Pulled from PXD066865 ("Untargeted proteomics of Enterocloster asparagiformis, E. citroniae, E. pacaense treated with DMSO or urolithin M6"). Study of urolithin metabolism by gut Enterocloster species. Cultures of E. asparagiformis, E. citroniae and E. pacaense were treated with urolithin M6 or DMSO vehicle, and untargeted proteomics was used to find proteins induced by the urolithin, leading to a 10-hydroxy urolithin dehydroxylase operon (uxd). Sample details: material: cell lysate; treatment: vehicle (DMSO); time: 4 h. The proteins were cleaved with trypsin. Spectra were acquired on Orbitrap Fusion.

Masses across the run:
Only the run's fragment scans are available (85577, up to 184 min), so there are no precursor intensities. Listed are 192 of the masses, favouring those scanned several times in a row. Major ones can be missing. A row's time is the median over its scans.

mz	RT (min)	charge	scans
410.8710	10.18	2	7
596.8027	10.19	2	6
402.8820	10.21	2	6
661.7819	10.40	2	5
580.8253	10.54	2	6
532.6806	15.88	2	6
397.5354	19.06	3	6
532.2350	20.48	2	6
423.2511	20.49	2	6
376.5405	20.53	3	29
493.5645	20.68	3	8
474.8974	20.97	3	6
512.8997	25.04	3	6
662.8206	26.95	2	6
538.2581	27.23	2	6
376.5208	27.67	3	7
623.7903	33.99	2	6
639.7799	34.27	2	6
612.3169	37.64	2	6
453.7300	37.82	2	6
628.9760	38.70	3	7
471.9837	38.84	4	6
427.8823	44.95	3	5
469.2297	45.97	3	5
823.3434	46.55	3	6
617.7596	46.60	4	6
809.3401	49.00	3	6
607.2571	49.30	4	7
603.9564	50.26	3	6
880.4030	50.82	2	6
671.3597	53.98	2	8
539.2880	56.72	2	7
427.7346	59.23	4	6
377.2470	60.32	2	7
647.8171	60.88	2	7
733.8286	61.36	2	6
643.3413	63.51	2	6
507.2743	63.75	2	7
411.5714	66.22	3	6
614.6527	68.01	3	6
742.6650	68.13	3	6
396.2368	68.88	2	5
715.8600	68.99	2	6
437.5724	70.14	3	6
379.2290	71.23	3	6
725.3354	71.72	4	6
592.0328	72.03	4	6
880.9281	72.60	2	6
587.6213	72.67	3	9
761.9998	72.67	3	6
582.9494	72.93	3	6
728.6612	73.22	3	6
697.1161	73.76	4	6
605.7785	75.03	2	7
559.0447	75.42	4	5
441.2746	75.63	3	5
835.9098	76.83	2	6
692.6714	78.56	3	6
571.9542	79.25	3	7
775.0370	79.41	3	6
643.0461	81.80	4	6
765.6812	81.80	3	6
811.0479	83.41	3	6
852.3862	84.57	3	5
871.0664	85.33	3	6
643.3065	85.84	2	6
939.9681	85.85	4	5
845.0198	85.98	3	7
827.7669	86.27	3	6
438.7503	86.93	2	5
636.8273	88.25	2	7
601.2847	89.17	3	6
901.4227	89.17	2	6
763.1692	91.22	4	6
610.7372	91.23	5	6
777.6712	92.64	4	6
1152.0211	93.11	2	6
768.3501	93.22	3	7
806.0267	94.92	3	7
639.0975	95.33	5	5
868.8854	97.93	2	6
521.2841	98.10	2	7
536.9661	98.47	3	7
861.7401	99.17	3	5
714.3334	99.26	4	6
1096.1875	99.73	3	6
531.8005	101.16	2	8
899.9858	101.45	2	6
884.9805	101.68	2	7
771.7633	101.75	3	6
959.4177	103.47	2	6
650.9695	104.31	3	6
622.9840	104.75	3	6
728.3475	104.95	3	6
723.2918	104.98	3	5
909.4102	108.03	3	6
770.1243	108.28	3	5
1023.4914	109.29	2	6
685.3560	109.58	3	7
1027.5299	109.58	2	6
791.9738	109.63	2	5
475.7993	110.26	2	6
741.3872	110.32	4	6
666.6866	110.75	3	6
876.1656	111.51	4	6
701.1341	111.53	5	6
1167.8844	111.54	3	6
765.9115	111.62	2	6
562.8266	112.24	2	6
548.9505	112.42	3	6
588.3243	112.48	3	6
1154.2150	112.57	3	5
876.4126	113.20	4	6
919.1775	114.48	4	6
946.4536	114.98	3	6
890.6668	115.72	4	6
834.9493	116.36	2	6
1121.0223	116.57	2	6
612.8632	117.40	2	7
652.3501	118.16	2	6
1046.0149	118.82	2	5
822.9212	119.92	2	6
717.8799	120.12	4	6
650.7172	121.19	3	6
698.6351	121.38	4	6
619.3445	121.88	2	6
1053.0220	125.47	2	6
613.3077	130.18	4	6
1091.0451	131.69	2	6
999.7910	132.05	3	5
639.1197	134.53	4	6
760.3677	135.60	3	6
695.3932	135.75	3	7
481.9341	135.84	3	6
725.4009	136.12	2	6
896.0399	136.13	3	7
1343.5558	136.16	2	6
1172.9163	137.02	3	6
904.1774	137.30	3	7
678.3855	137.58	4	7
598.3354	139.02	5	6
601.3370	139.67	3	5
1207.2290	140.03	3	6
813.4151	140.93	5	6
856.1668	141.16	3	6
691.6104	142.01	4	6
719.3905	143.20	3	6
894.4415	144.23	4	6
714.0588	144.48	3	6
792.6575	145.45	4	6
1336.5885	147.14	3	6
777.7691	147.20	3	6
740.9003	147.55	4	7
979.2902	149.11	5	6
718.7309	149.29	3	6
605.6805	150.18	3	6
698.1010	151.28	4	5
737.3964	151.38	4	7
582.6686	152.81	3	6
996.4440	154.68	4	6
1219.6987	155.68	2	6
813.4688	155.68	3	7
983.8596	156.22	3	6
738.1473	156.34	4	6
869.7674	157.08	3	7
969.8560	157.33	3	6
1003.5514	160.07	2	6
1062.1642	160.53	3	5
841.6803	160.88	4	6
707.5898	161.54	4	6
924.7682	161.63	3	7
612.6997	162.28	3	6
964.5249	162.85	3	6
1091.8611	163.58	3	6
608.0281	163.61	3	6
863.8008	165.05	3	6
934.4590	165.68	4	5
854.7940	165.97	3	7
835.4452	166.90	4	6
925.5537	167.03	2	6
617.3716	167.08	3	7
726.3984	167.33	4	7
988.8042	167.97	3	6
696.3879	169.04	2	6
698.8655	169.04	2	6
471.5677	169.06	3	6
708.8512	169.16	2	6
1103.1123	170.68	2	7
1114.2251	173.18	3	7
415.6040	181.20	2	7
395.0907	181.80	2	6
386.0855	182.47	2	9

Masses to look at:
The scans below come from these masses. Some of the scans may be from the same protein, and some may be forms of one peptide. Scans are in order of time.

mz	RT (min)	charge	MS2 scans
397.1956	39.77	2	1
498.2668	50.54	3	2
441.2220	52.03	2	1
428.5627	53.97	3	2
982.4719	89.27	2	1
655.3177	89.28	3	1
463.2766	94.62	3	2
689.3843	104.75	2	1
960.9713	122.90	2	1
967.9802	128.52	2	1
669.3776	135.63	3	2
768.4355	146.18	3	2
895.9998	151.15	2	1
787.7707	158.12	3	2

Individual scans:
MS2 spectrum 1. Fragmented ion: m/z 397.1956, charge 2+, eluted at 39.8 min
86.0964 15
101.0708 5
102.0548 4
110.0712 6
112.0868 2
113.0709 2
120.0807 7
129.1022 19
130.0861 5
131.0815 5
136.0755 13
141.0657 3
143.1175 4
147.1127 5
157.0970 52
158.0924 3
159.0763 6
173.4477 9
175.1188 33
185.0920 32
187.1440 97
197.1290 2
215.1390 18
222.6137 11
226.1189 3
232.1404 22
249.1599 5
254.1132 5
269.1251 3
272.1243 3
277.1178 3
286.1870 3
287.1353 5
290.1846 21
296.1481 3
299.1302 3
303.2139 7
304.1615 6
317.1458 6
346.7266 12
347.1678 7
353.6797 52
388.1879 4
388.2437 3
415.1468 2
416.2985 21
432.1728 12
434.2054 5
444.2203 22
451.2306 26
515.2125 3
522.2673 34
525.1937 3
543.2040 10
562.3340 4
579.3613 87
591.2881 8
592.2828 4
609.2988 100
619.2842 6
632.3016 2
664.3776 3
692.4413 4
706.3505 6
Interpreted peaks:
- 175.1188: y1 +R
- 304.1615: y2 +E
- 451.2306: y3 +F
- 522.2673: y4 +A
- 609.2988: y5 +S
- 706.3505: y6 +P
- 353.6797: y6++
- 185.0920: b2 +SP
- 272.1243: b3 +S
- 158.0924: y1-NH3
- 287.1353: y2-NH3
- 434.2054: y3-NH3
- 591.2881: y5-H2O
- 296.1481: y5-H2O++
- 254.1132: b3-H2O
- 157.0970: a2
- 388.1879: parent-H2O++
- 131.0815: int(SA-CO)
- 141.0657: int(SA-H2O)
- 159.0763: int(SA)
- 277.1178: int(FE)
- 102.0548: imm. E
- 112.0868: imm. R-NH3
- 120.0807: imm. F
Match: SPSAFER
Estimated probability: 99%

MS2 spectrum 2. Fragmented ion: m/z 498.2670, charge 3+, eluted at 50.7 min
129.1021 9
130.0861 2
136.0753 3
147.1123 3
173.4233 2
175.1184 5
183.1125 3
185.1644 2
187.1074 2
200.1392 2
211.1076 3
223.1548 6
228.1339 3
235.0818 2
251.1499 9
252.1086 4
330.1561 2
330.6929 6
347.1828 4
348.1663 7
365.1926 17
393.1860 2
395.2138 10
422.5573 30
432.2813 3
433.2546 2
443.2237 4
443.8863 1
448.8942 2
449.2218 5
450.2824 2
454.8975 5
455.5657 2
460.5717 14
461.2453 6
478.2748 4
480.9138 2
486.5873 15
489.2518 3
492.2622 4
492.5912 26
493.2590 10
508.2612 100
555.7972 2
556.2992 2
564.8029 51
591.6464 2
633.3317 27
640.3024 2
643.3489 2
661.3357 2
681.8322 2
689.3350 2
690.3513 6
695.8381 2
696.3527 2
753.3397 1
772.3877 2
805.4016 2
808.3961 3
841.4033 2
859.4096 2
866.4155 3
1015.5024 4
Interpreted peaks:
- 175.1184: y1 +R
- 330.6929: y5++
- 395.2138: y6++ +E
- 508.2612: y8++ +PE
- 564.8029: y9++ +L
- 633.3317: y10++ +H
- 422.5573: y10+++
- 690.3513: y11++ +N
- 460.5717: y11+++
- 228.1339: b2 +LN
- 365.1926: b3 +H
- 478.2748: b4 +L
- 643.3489: y5-NH3
- 772.3877: y6-NH3
- 555.7972: y9-H2O++
- 211.1076: b2-NH3
- 347.1828: b3-H2O
- 348.1663: b3-NH3
- 461.2453: b4-NH3
- 200.1392: a2
- 450.2824: a4
- 492.2622: parent-H2O+++
- 492.5912: parent-NH3+++
- 223.1548: int(HL-CO)
- 251.1499: int(HL)
- 252.1086: int(NH)
- 556.2992: y9-H2O++ M+1
Match: LNHLPEESIRER
Estimated probability: 99%

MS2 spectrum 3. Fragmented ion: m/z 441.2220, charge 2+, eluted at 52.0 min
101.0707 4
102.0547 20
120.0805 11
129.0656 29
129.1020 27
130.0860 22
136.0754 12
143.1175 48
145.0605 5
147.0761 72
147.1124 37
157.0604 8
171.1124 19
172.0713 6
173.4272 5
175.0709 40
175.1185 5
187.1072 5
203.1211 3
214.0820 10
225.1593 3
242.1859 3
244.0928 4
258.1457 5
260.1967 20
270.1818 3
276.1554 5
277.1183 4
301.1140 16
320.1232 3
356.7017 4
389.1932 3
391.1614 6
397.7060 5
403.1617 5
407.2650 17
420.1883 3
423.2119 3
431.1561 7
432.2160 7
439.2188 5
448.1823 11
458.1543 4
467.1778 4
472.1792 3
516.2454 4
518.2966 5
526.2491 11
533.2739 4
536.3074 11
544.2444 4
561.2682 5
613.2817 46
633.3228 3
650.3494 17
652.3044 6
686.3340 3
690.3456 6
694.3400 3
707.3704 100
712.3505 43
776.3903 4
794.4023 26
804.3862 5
Interpreted peaks:
- 147.1124: y1 +K
- 260.1967: y2 +L
- 407.2650: y3 +F
- 536.3074: y4 +E
- 650.3494: y5 +N
- 707.3704: y6 +G
- 794.4023: y7 +S
- 397.7060: y7++
- 175.0709: b2 +SS
- 129.1020: y1-H2O
- 130.0860: y1-NH3
- 242.1859: y2-H2O
- 518.2966: y4-H2O
- 633.3228: y5-NH3
- 690.3456: y6-NH3
- 776.3903: y7-H2O
- 389.1932: y7-NH3++
- 157.0604: b2-H2O
- 214.0820: b3-H2O
- 458.1543: b5-NH3
- 147.0761: a2
- 432.2160: parent-H2O++
- 145.0605: int(SG)
- 172.0713: int(GN)
- 244.0928: int(NE)
- 277.1183: int(EF)
- 301.1140: int(GNE)
- 391.1614: int(NEF)
- 448.1823: int(GNEF)
- 102.0547: imm. E
- 120.0805: imm. F
Match: SSGNEFLK
Estimated probability: 99%
Probably co-isolated: GLVSSYEK (2+), giving b2 171.1124, b3 270.1818, y2 276.1554, y3 439.2188, y4 526.2491, y5 613.2817, y6 712.3505

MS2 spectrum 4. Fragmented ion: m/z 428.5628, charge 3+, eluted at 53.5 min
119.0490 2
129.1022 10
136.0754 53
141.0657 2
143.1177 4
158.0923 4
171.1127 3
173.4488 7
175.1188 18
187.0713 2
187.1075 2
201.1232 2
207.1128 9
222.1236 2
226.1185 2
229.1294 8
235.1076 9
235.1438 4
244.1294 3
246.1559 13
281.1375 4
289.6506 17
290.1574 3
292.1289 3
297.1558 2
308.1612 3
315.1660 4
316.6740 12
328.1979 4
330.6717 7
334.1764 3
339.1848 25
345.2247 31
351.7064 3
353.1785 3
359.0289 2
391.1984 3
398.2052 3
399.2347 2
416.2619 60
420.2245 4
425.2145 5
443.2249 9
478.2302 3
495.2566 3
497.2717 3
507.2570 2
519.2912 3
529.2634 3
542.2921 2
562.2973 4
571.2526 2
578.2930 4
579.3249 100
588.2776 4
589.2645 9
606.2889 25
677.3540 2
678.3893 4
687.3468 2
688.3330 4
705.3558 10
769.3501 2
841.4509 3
Interpreted peaks:
- 175.1188: y1 +R
- 246.1559: y2 +A
- 345.2247: y3 +V
- 416.2619: y4 +A
- 579.3249: y5 +Y
- 678.3893: y6 +V
- 841.4509: y7 +Y
- 187.0713: b2 +AD
- 315.1660: b3 +K
- 443.2249: b4 +Q
- 606.2889: b5 +Y
- 705.3558: b6 +V
- 353.1785: b6++
- 158.0923: y1-NH3
- 229.1294: y2-NH3
- 328.1979: y3-NH3
- 399.2347: y4-NH3
- 562.2973: y5-NH3
- 297.1558: b3-H2O
- 425.2145: b4-H2O
- 588.2776: b5-H2O
- 589.2645: b5-NH3
- 687.3468: b6-H2O
- 688.3330: b6-NH3
- 578.2930: a5
- 143.1177: int(AV-CO)
- 171.1127: int(AV)
- 207.1128: int(YA-CO)
- 235.1076: int(YA)
- 244.1294: int(DK)
- 292.1289: int(QY)
- 334.1764: int(VYA)
- 391.1984: int(QYV)
- 420.2245: int(KQY)
- 519.2912: int(KQYV)
- 136.0754: imm. Y
Match: ADKQYVYAVAR
Estimated probability: 85%
Other candidates: AKDQYVYAVAR - 10%

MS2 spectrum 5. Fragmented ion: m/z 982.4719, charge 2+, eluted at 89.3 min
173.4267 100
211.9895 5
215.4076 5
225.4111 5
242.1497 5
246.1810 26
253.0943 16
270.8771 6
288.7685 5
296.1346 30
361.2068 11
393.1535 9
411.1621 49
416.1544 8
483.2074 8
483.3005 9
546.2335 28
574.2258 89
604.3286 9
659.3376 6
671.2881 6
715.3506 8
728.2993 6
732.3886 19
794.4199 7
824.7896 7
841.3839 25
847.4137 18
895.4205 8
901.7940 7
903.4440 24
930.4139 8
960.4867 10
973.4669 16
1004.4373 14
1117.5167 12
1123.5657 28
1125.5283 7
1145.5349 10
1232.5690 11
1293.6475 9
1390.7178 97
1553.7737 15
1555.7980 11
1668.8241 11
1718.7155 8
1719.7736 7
Interpreted peaks:
- 246.1810: y2 +VK
- 361.2068: y3 +D
- 604.3286: y6 +GSV
- 732.3886: y7 +Q
- 847.4137: y8 +D
- 960.4867: y9 +I
- 1123.5657: y10 +Y
- 1293.6475: y12 +GI
- 1390.7178: y13 +P
- 1553.7737: y14 +Y
- 1668.8241: y15 +D
- 903.4440: y16++ +H
- 296.1346: b3 +TGH
- 411.1621: b4 +D
- 574.2258: b5 +Y
- 671.2881: b6 +P
- 728.2993: b7 +G
- 841.3839: b8 +I
- 1004.4373: b9 +Y
- 1117.5167: b10 +I
- 1232.5690: b11 +D
- 715.3506: y7-NH3
- 393.1535: b4-H2O
- 546.2335: a5
- 973.4669: parent-H2O++
- 253.0943: int(HD)
- 416.1544: int(HDY)
- 659.3376: int(PGIYID)
Match: TGHDYPGIYIDQGSVDVK
Estimated probability: 99%

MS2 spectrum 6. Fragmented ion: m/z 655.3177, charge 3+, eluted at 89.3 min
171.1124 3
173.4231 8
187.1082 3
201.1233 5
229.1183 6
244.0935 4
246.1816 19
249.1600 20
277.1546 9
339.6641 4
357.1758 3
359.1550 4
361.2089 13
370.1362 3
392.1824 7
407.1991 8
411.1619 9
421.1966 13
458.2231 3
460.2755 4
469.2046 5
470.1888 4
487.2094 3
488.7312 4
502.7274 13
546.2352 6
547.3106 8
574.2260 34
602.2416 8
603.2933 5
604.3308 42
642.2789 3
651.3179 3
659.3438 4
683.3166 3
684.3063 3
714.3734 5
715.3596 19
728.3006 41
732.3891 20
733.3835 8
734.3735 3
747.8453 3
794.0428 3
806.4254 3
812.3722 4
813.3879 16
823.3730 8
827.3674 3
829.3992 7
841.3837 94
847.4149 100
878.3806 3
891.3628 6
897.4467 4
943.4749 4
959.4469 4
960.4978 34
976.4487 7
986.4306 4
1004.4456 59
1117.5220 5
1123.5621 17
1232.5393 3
Same neutral mass as scan 5, in a different charge state and at about the same time. Recurring here: that scan's b10, y2, y3, y6, y7, y8, y9 and y10.
Interpreted peaks:
- 246.1816: y2 +VK
- 361.2089: y3 +D
- 460.2755: y4 +V
- 547.3106: y5 +S
- 604.3308: y6 +G
- 732.3891: y7 +Q
- 847.4149: y8 +D
- 960.4978: y9 +I
- 1123.5621: y10 +Y
- 411.1619: b4
- 574.2260: b5 +Y
- 728.3006: b7 +PG
- 841.3837: b8 +I
- 421.1966: b8++
- 1004.4456: b9 +Y
- 502.7274: b9++
- 1117.5220: b10 +I
- 714.3734: y7-H2O
- 715.3596: y7-NH3
- 829.3992: y8-H2O
- 943.4749: y9-NH3
- 823.3730: b8-H2O
- 986.4306: b9-H2O
- 813.3879: a8
- 976.4487: a9
- 171.1124: int(GI)
- 187.1082: int(SV)
- 201.1233: int(ID-CO)
- 229.1183: int(ID)
- 244.0935: int(DQ)
- 249.1600: int(IY-CO)
- 277.1546: int(IY)
- 357.1758: int(IDQ)
- 359.1550: int(GSVD)
- 392.1824: int(YID)
- 659.3438: int(PGIYID)
Match: TGHDYPGIYIDQGSVDVK
Estimated probability: 99%

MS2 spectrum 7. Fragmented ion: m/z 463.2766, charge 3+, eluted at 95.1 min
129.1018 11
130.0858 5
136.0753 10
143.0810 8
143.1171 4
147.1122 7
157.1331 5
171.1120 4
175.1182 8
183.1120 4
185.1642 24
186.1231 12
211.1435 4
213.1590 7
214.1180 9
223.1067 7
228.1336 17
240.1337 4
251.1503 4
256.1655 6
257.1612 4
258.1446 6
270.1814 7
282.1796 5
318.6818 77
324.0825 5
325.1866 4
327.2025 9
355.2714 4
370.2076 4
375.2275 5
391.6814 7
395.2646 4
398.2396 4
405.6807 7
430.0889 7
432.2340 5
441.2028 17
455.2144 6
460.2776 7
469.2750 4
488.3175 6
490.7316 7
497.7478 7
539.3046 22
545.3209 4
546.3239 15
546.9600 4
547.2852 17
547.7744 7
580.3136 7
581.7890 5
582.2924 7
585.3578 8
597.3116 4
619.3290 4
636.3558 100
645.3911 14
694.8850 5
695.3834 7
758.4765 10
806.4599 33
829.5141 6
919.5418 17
Interpreted peaks:
- 175.1182: y1 +R
- 539.3046: y5
- 636.3558: y6 +P
- 318.6818: y6++
- 375.2275: y7++ +L
- 806.4599: y8 +G
- 919.5418: y9 +L
- 460.2776: y9++
- 143.0810: b2 +AA
- 256.1655: b3 +L
- 370.2076: b4 +N
- 469.2750: b5 +V
- 619.3290: y6-NH3
- 143.1171: int(LG-CO)
- 171.1120: int(LG)
- 185.1642: int(VL-CO)
- 186.1231: int(NV-CO)
- 211.1435: int(LP)
- 213.1590: int(VL)
- 214.1180: int(NV)
- 228.1336: int(LN)
- 251.1503: int(HL)
- 270.1814: int(VLG)
- 325.1866: int(GLPG)
- 327.2025: int(LNV)
- 398.2396: int(ALNV)
Match: AALNVLGLPGGHLR
Estimated probability: 99%

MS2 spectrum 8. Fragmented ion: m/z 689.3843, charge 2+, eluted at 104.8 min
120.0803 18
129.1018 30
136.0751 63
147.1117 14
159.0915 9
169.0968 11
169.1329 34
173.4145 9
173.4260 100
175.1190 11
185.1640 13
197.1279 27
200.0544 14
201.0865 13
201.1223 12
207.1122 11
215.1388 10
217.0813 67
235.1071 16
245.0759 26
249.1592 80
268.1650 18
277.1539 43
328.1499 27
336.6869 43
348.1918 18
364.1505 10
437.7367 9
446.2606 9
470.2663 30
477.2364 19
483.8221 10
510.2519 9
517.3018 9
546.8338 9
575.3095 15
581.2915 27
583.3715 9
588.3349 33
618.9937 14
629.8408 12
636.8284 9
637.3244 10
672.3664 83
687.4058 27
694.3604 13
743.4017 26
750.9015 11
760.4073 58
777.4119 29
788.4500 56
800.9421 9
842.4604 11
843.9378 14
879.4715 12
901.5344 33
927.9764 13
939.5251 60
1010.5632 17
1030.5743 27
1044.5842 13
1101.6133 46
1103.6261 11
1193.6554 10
Interpreted peaks:
- 147.1117: y1 +K
- 446.2606: y4 +ADI
- 517.3018: y5 +A
- 588.3349: y6 +A
- 687.4058: y7 +V
- 788.4500: y8 +T
- 901.5344: y9 +L
- 1030.5743: y10 +E
- 1101.6133: y11 +A
- 277.1539: b2 +LY
- 348.1918: b3 +A
- 477.2364: b4 +E
- 129.1018: y1-H2O
- 249.1592: a2
- 364.1505: int(YAE)
- 136.0751: imm. Y
Match: LYAELTVAAADIK
Estimated probability: 99%

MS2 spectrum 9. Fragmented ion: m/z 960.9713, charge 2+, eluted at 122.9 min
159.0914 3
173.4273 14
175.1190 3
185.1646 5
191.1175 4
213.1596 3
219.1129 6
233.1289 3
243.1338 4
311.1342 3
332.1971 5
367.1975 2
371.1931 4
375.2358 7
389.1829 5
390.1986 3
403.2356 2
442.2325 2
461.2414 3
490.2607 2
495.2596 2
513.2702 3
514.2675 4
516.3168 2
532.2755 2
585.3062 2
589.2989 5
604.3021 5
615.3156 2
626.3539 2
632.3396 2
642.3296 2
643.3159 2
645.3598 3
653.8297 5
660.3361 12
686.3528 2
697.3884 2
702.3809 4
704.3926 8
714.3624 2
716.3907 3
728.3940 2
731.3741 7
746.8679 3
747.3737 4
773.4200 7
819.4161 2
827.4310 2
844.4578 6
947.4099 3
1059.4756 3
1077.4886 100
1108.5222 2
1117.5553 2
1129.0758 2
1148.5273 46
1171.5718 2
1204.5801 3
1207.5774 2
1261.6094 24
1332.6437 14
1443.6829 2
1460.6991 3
Interpreted peaks:
- 175.1190: y1 +R
- 375.2358: y3 +TV
- 490.2607: y4 +D
- 704.3926: y6 +TL
- 819.4161: y7 +D
- 1077.4886: y9 +PC[+58.0055]
- 1148.5273: y10 +A
- 1261.6094: y11 +L
- 1332.6437: y12 +A
- 1460.6991: y13 +Q
- 219.1129: b2 +AF
- 332.1971: b3 +L
- 461.2414: b4 +E
- 589.2989: b5 +Q
- 660.3361: b6 +A
- 773.4200: b7 +L
- 844.4578: b8 +A
- 1059.4756: y9-H2O
- 1443.6829: y13-NH3
- 642.3296: b6-H2O
- 827.4310: b8-NH3
- 191.1175: a2
- 632.3396: a6
- 243.1338: int(LE)
- 371.1931: int(LEQ)
- 442.2325: int(LEQA)
Match: AFLEQALAPC[+58.0055]DTLDTVR
Estimated probability: 90%

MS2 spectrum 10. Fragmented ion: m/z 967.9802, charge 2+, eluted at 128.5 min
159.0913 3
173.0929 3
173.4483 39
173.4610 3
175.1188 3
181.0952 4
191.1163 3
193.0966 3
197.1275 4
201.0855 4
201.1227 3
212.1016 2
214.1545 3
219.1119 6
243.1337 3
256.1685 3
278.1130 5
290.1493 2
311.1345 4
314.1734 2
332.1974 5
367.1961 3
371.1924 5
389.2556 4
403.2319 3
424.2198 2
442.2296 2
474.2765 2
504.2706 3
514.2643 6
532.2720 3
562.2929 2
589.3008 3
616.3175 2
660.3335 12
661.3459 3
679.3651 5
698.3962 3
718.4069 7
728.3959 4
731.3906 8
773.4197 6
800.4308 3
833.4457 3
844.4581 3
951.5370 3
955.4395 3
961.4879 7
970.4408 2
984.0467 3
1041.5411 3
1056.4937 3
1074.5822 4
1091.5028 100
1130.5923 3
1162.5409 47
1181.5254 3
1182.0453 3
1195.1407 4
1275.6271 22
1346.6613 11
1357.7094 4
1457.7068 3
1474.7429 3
Interpreted peaks:
- 175.1188: y1 +R
- 389.2556: y3 +IT
- 504.2706: y4 +D
- 718.4069: y6 +TL
- 833.4457: y7 +D
- 1091.5028: y9 +PC[+58.0055]
- 1162.5409: y10 +A
- 1275.6271: y11 +L
- 1346.6613: y12 +A
- 1474.7429: y13 +Q
- 219.1119: b2 +AF
- 332.1974: b3 +L
- 589.3008: b5 +EQ
- 660.3335: b6 +A
- 773.4197: b7 +L
- 844.4581: b8 +A
- 1457.7068: y13-NH3
- 191.1163: a2
- 243.1337: int(LE)
- 371.1924: int(LEQ)
- 442.2296: int(LEQA)
Match: AFLEQALAPC[+58.0055]DTLDITR
Estimated probability: 90%

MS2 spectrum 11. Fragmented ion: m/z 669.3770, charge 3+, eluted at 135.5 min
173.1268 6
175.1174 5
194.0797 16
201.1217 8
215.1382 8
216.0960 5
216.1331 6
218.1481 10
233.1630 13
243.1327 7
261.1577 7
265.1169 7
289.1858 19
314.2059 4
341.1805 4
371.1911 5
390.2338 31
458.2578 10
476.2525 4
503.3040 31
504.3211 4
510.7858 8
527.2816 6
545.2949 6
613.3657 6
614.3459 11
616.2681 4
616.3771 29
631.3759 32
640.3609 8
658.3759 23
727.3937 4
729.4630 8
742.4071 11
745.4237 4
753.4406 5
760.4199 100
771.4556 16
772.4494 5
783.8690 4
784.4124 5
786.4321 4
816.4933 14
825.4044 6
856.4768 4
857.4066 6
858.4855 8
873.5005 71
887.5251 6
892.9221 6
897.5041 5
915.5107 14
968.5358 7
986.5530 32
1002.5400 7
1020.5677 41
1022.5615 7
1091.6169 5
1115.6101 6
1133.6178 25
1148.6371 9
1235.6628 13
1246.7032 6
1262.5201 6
Interpreted peaks:
- 218.1481: y2 +AK
- 289.1858: y3 +A
- 390.2338: y4 +T
- 631.3759: y6 +QL
- 760.4199: y7 +E
- 873.5005: y8 +L
- 1020.5677: y9 +F
- 510.7858: y9++
- 1091.6169: y10 +A
- 1148.6371: y11 +G
- 1235.6628: y12 +S
- 216.1331: b2 +SK
- 458.2578: b4 +EL
- 545.2949: b5 +S
- 658.3759: b6 +L
- 771.4556: b7 +L
- 858.4855: b8 +S
- 915.5107: b9 +G
- 986.5530: b10 +A
- 1133.6178: b11 +F
- 1246.7032: b12 +L
- 201.1217: y2-NH3
- 613.3657: y6-H2O
- 614.3459: y6-NH3
- 742.4071: y7-H2O
- 856.4768: y8-NH3
- 527.2816: b5-H2O
- 640.3609: b6-H2O
- 753.4406: b7-H2O
- 897.5041: b9-H2O
- 968.5358: b10-H2O
- 1115.6101: b11-H2O
- 215.1382: int(LT)
- 216.0960: int(SGA)
- 233.1630: int(FL-CO)
- 243.1327: int(EL)
- 261.1577: int(FL)
- 314.2059: int(LSL)
- 371.1911: int(LEQ)
Match: SKELSLLSGAFLEQLTAAK
Estimated probability: 99%

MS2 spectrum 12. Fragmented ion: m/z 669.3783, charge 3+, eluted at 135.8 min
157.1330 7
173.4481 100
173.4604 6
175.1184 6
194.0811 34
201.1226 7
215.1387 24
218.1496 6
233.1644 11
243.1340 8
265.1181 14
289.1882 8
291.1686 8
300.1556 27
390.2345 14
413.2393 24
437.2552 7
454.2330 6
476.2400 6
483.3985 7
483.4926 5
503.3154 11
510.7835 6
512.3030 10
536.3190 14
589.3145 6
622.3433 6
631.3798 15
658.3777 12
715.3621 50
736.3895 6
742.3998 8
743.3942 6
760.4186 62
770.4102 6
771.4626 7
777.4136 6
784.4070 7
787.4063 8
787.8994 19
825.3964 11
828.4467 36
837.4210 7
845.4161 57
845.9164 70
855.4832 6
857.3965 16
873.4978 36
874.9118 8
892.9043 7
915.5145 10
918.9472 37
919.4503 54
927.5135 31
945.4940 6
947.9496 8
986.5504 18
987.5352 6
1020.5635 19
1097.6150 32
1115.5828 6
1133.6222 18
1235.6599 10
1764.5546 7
Same precursor as scan 11 and at about the same time. Recurring here: scan 11's y3, y4, y6, y7, y8, y9, y9++ and y12.
Interpreted peaks:
- 218.1496: y2 +AK
- 289.1882: y3 +A
- 390.2345: y4 +T
- 503.3154: y5 +L
- 631.3798: y6 +Q
- 760.4186: y7 +E
- 873.4978: y8 +L
- 437.2552: y8++
- 1020.5635: y9 +F
- 510.7835: y9++
- 1235.6599: y12 +SGA
- 658.3777: b6
- 771.4626: b7 +L
- 915.5145: b9 +SG
- 986.5504: b10 +A
- 1133.6222: b11 +F
- 201.1226: y2-NH3
- 742.3998: y7-H2O
- 743.3942: y7-NH3
- 855.4832: y8-H2O
Match: SKELSLLSGAFLEQLTAAK
Estimated probability: 99%

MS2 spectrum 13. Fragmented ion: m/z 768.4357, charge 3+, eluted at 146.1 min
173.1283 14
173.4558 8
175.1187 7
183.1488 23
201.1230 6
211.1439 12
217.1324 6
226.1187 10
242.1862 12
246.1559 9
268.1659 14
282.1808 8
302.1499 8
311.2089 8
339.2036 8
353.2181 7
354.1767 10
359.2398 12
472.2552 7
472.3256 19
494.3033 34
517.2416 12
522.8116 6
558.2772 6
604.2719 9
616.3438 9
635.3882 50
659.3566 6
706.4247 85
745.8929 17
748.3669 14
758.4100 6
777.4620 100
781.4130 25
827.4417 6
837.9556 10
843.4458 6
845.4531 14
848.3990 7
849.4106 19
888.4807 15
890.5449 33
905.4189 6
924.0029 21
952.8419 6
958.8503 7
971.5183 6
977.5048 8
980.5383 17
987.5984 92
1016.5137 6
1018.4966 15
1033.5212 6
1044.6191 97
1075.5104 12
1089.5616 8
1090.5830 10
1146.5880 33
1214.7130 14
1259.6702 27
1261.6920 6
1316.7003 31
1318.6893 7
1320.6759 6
Interpreted peaks:
- 175.1187: y1 +R
- 246.1559: y2 +A
- 359.2398: y3 +L
- 472.3256: y4 +I
- 635.3882: y5 +Y
- 706.4247: y6 +A
- 777.4620: y7 +A
- 890.5449: y8 +L
- 987.5984: y9 +P
- 494.3033: y9++
- 1044.6191: y10 +G
- 522.8116: y10++
- 242.1862: b2 +IK
- 845.4531: b7
- 1089.5616: b9 +PF
- 1146.5880: b10 +G
- 1259.6702: b11 +L
- 1316.7003: b12 +G
- 827.4417: b7-H2O
- 183.1488: int(PL-CO)
- 211.1439: int(PL)
- 226.1187: int(PQ)
- 268.1659: int(LGP)
- 282.1808: int(PLA)
- 302.1499: int(PFG)
- 339.2036: int(GPLA)
- 353.2181: int(PLAA)
- 354.1767: int(PQQ)
- 472.2552: int(PFGLG)
- 517.2416: int(PQQY)
- 604.2719: int(PQQYS)
Match: IKPQQYSPFGLGPLAAYILAR
Estimated probability: 99%

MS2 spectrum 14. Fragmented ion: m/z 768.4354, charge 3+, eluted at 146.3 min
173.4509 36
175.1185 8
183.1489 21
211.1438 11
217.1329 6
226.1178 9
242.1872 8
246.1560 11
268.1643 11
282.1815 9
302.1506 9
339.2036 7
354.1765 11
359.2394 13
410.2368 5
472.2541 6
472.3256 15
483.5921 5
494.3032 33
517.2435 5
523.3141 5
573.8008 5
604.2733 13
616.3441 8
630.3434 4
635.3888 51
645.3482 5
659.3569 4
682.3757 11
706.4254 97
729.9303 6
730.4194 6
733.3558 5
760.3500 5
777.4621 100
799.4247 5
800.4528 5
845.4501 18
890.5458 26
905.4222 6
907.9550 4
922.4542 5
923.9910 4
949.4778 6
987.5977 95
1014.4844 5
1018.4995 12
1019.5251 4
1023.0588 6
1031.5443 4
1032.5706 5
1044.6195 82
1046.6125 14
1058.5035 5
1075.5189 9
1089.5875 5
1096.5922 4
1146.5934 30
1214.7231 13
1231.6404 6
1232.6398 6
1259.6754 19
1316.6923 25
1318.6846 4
The same precursor as scan 13 and at about the same time. Recurring here: that scan's y4, y5, y6, y7, y8, y9, y9++ and y10.
Interpreted peaks:
- 175.1185: y1 +R
- 246.1560: y2 +A
- 359.2394: y3 +L
- 472.3256: y4 +I
- 635.3888: y5 +Y
- 706.4254: y6 +A
- 777.4621: y7 +A
- 890.5458: y8 +L
- 987.5977: y9 +P
- 494.3032: y9++
- 1044.6195: y10 +G
- 1214.7231: y12 +GL
- 729.9303: y14++ +PF
- 242.1872: b2 +IK
- 845.4501: b7
- 1146.5934: b10 +PFG
- 573.8008: b10++
- 1259.6754: b11 +L
- 630.3434: b11++
- 1316.6923: b12 +G
- 183.1489: int(PL-CO)
- 211.1438: int(PL)
- 226.1178: int(PQ)
- 268.1643: int(LGP)
- 282.1815: int(PLA)
- 302.1506: int(PFG)
- 339.2036: int(GPLA)
- 354.1765: int(PQQ)
- 472.2541: int(PFGLG)
- 517.2435: int(PQQY)
- 604.2733: int(PQQYS)
Match: IKPQQYSPFGLGPLAAYILAR
Estimated probability: 99%

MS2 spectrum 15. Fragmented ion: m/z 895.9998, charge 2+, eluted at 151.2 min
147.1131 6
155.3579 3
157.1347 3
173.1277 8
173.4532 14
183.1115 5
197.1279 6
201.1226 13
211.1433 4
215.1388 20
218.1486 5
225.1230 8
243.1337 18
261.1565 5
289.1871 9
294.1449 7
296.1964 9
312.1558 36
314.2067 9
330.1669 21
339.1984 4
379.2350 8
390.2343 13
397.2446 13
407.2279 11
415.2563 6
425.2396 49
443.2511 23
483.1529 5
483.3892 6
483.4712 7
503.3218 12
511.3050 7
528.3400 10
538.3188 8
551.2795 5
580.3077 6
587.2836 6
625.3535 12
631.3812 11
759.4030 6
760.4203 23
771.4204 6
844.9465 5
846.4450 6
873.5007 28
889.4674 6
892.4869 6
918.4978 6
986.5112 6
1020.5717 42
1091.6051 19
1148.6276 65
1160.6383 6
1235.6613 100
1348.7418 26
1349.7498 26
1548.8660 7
Relative to scan 11, this peptide measures about 215.12 Da lighter. Shared peaks include that scan's y4, y6, y7, y8, y9, y10, y11 and y12. Moved by the same mass: that scan's b4 to 243.1337 (b2 here), b5 to 330.1669 (b3 here), b6 to 443.2511 (b4 here), b10 to 771.4204 (b8 here), b11 to 918.4978 (b9 here).
Interpreted peaks:
- 147.1131: y1 +K
- 218.1486: y2 +A
- 289.1871: y3 +A
- 390.2343: y4 +T
- 503.3218: y5 +L
- 631.3812: y6 +Q
- 760.4203: y7 +E
- 873.5007: y8 +L
- 1020.5717: y9 +F
- 1091.6051: y10 +A
- 1148.6276: y11 +G
- 1235.6613: y12 +S
- 1348.7418: y13 +L
- 1548.8660: y15 +SL
- 243.1337: b2 +EL
- 330.1669: b3 +S
- 443.2511: b4 +L
- 771.4204: b8
- 918.4978: b9 +F
- 1160.6383: b11 +LE
- 201.1226: y2-NH3
- 225.1230: b2-H2O
- 312.1558: b3-H2O
- 425.2396: b4-H2O
- 538.3188: b5-H2O
- 625.3535: b6-H2O
- 215.1388: a2
- 415.2563: a4
- 296.1964: int(LSL-H2O)
- 314.2067: int(LSL)
- 1349.7498: y13 M+1
Match: ELSLLSGAFLEQLTAAK
Estimated probability: 99%

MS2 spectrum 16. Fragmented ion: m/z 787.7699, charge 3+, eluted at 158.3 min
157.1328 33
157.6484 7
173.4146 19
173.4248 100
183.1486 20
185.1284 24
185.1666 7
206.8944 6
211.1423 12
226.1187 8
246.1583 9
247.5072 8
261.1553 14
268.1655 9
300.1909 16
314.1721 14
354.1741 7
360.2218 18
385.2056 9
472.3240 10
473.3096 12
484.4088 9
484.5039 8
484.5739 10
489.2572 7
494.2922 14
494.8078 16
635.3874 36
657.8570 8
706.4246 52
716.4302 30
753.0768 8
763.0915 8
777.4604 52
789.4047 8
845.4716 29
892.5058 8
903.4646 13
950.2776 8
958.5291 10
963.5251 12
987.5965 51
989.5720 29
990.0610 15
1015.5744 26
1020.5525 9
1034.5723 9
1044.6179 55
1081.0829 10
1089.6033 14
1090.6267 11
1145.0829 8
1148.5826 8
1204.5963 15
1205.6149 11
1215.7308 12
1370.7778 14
Relative to scan 13, this peptide measures about 58.00 Da heavier. Recurring here: that scan's y2, y4, y5, y6, y7, y9 and y10. Shifted by that mass: scan 13's b2 to 300.1909, b7 to 903.4646, b10 to 1204.5963.
Interpreted peaks:
- 246.1583: y2 +AR
- 472.3240: y4 +IL
- 635.3874: y5 +Y
- 706.4246: y6 +A
- 777.4604: y7 +A
- 987.5965: y9 +PL
- 1044.6179: y10 +G
- 300.1909: b2 +IK[Carboxymethyl]
- 903.4646: b7
- 1204.5963: b10 +PFG
- 268.1655: int(LGP)
- 354.1741: int(PQQ)
Match: IK[Carboxymethyl]PQQYSPFGLGPLAAYILAR
Estimated probability: 75%

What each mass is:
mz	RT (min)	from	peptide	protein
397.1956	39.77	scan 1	SPSAFER	V/A-type H+-transporting ATPase subunit C (A0ABV2FXR4)
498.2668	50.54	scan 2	LNHLPEESIRER	V/A-type H+-transporting ATPase subunit C (A0ABV2FXR4)
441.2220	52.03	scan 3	SSGNEFLK	V/A-type H+-transporting ATPase subunit C (A0ABV2FXR4)
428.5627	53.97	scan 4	ADKQYVYAVAR	V/A-type H+-transporting ATPase subunit C (A0ABV2FXR4)
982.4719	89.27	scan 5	TGHDYPGIYIDQGSVDVK	a variant or close relative of V/A-type H+-transporting ATPase subunit C (A0ABV2FXR4)
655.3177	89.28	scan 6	TGHDYPGIYIDQGSVDVK	a variant or close relative of V/A-type H+-transporting ATPase subunit C (A0ABV2FXR4)
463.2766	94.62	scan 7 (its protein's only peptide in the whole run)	AALNVLGLPGGHLR	Putative dihydrodipicolinate synthase (C0CV47) (rests on one peptide)
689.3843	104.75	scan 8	LYAELTVAAADIK	V/A-type H+-transporting ATPase subunit C (A0ABV2FXR4)
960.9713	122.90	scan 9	AFLEQALAPC[+58.0055]DTLDTVR	V/A-type H+-transporting ATPase subunit C (A0ABV2FXR4)
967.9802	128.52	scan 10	AFLEQALAPC[+58.0055]DTLDITR	a variant or close relative of V/A-type H+-transporting ATPase subunit C (A0ABV2FXR4)
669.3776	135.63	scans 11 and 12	SKELSLLSGAFLEQLTAAK	V/A-type H+-transporting ATPase subunit C (A0ABV2FXR4)
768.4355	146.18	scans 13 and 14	IKPQQYSPFGLGPLAAYILAR	V/A-type H+-transporting ATPase subunit C (A0ABV2FXR4)
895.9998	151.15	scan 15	ELSLLSGAFLEQLTAAK	V/A-type H+-transporting ATPase subunit C (A0ABV2FXR4)
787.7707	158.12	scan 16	IK[Carboxymethyl]PQQYSPFGLGPLAAYILAR (uncertain)	V/A-type H+-transporting ATPase subunit C (A0ABV2FXR4), if the peptide is right

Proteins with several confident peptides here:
- Scans 1, 2, 3, 4, 5, 6, 8, 9, 10, 11, 12, 13, 14 and 15: 11 peptides of V/A-type H+-transporting ATPase subunit C (ABID13_002462, A0ABV2FXR4, Enterocloster citroniae) or of its close relatives. Scan 16 may belong here too.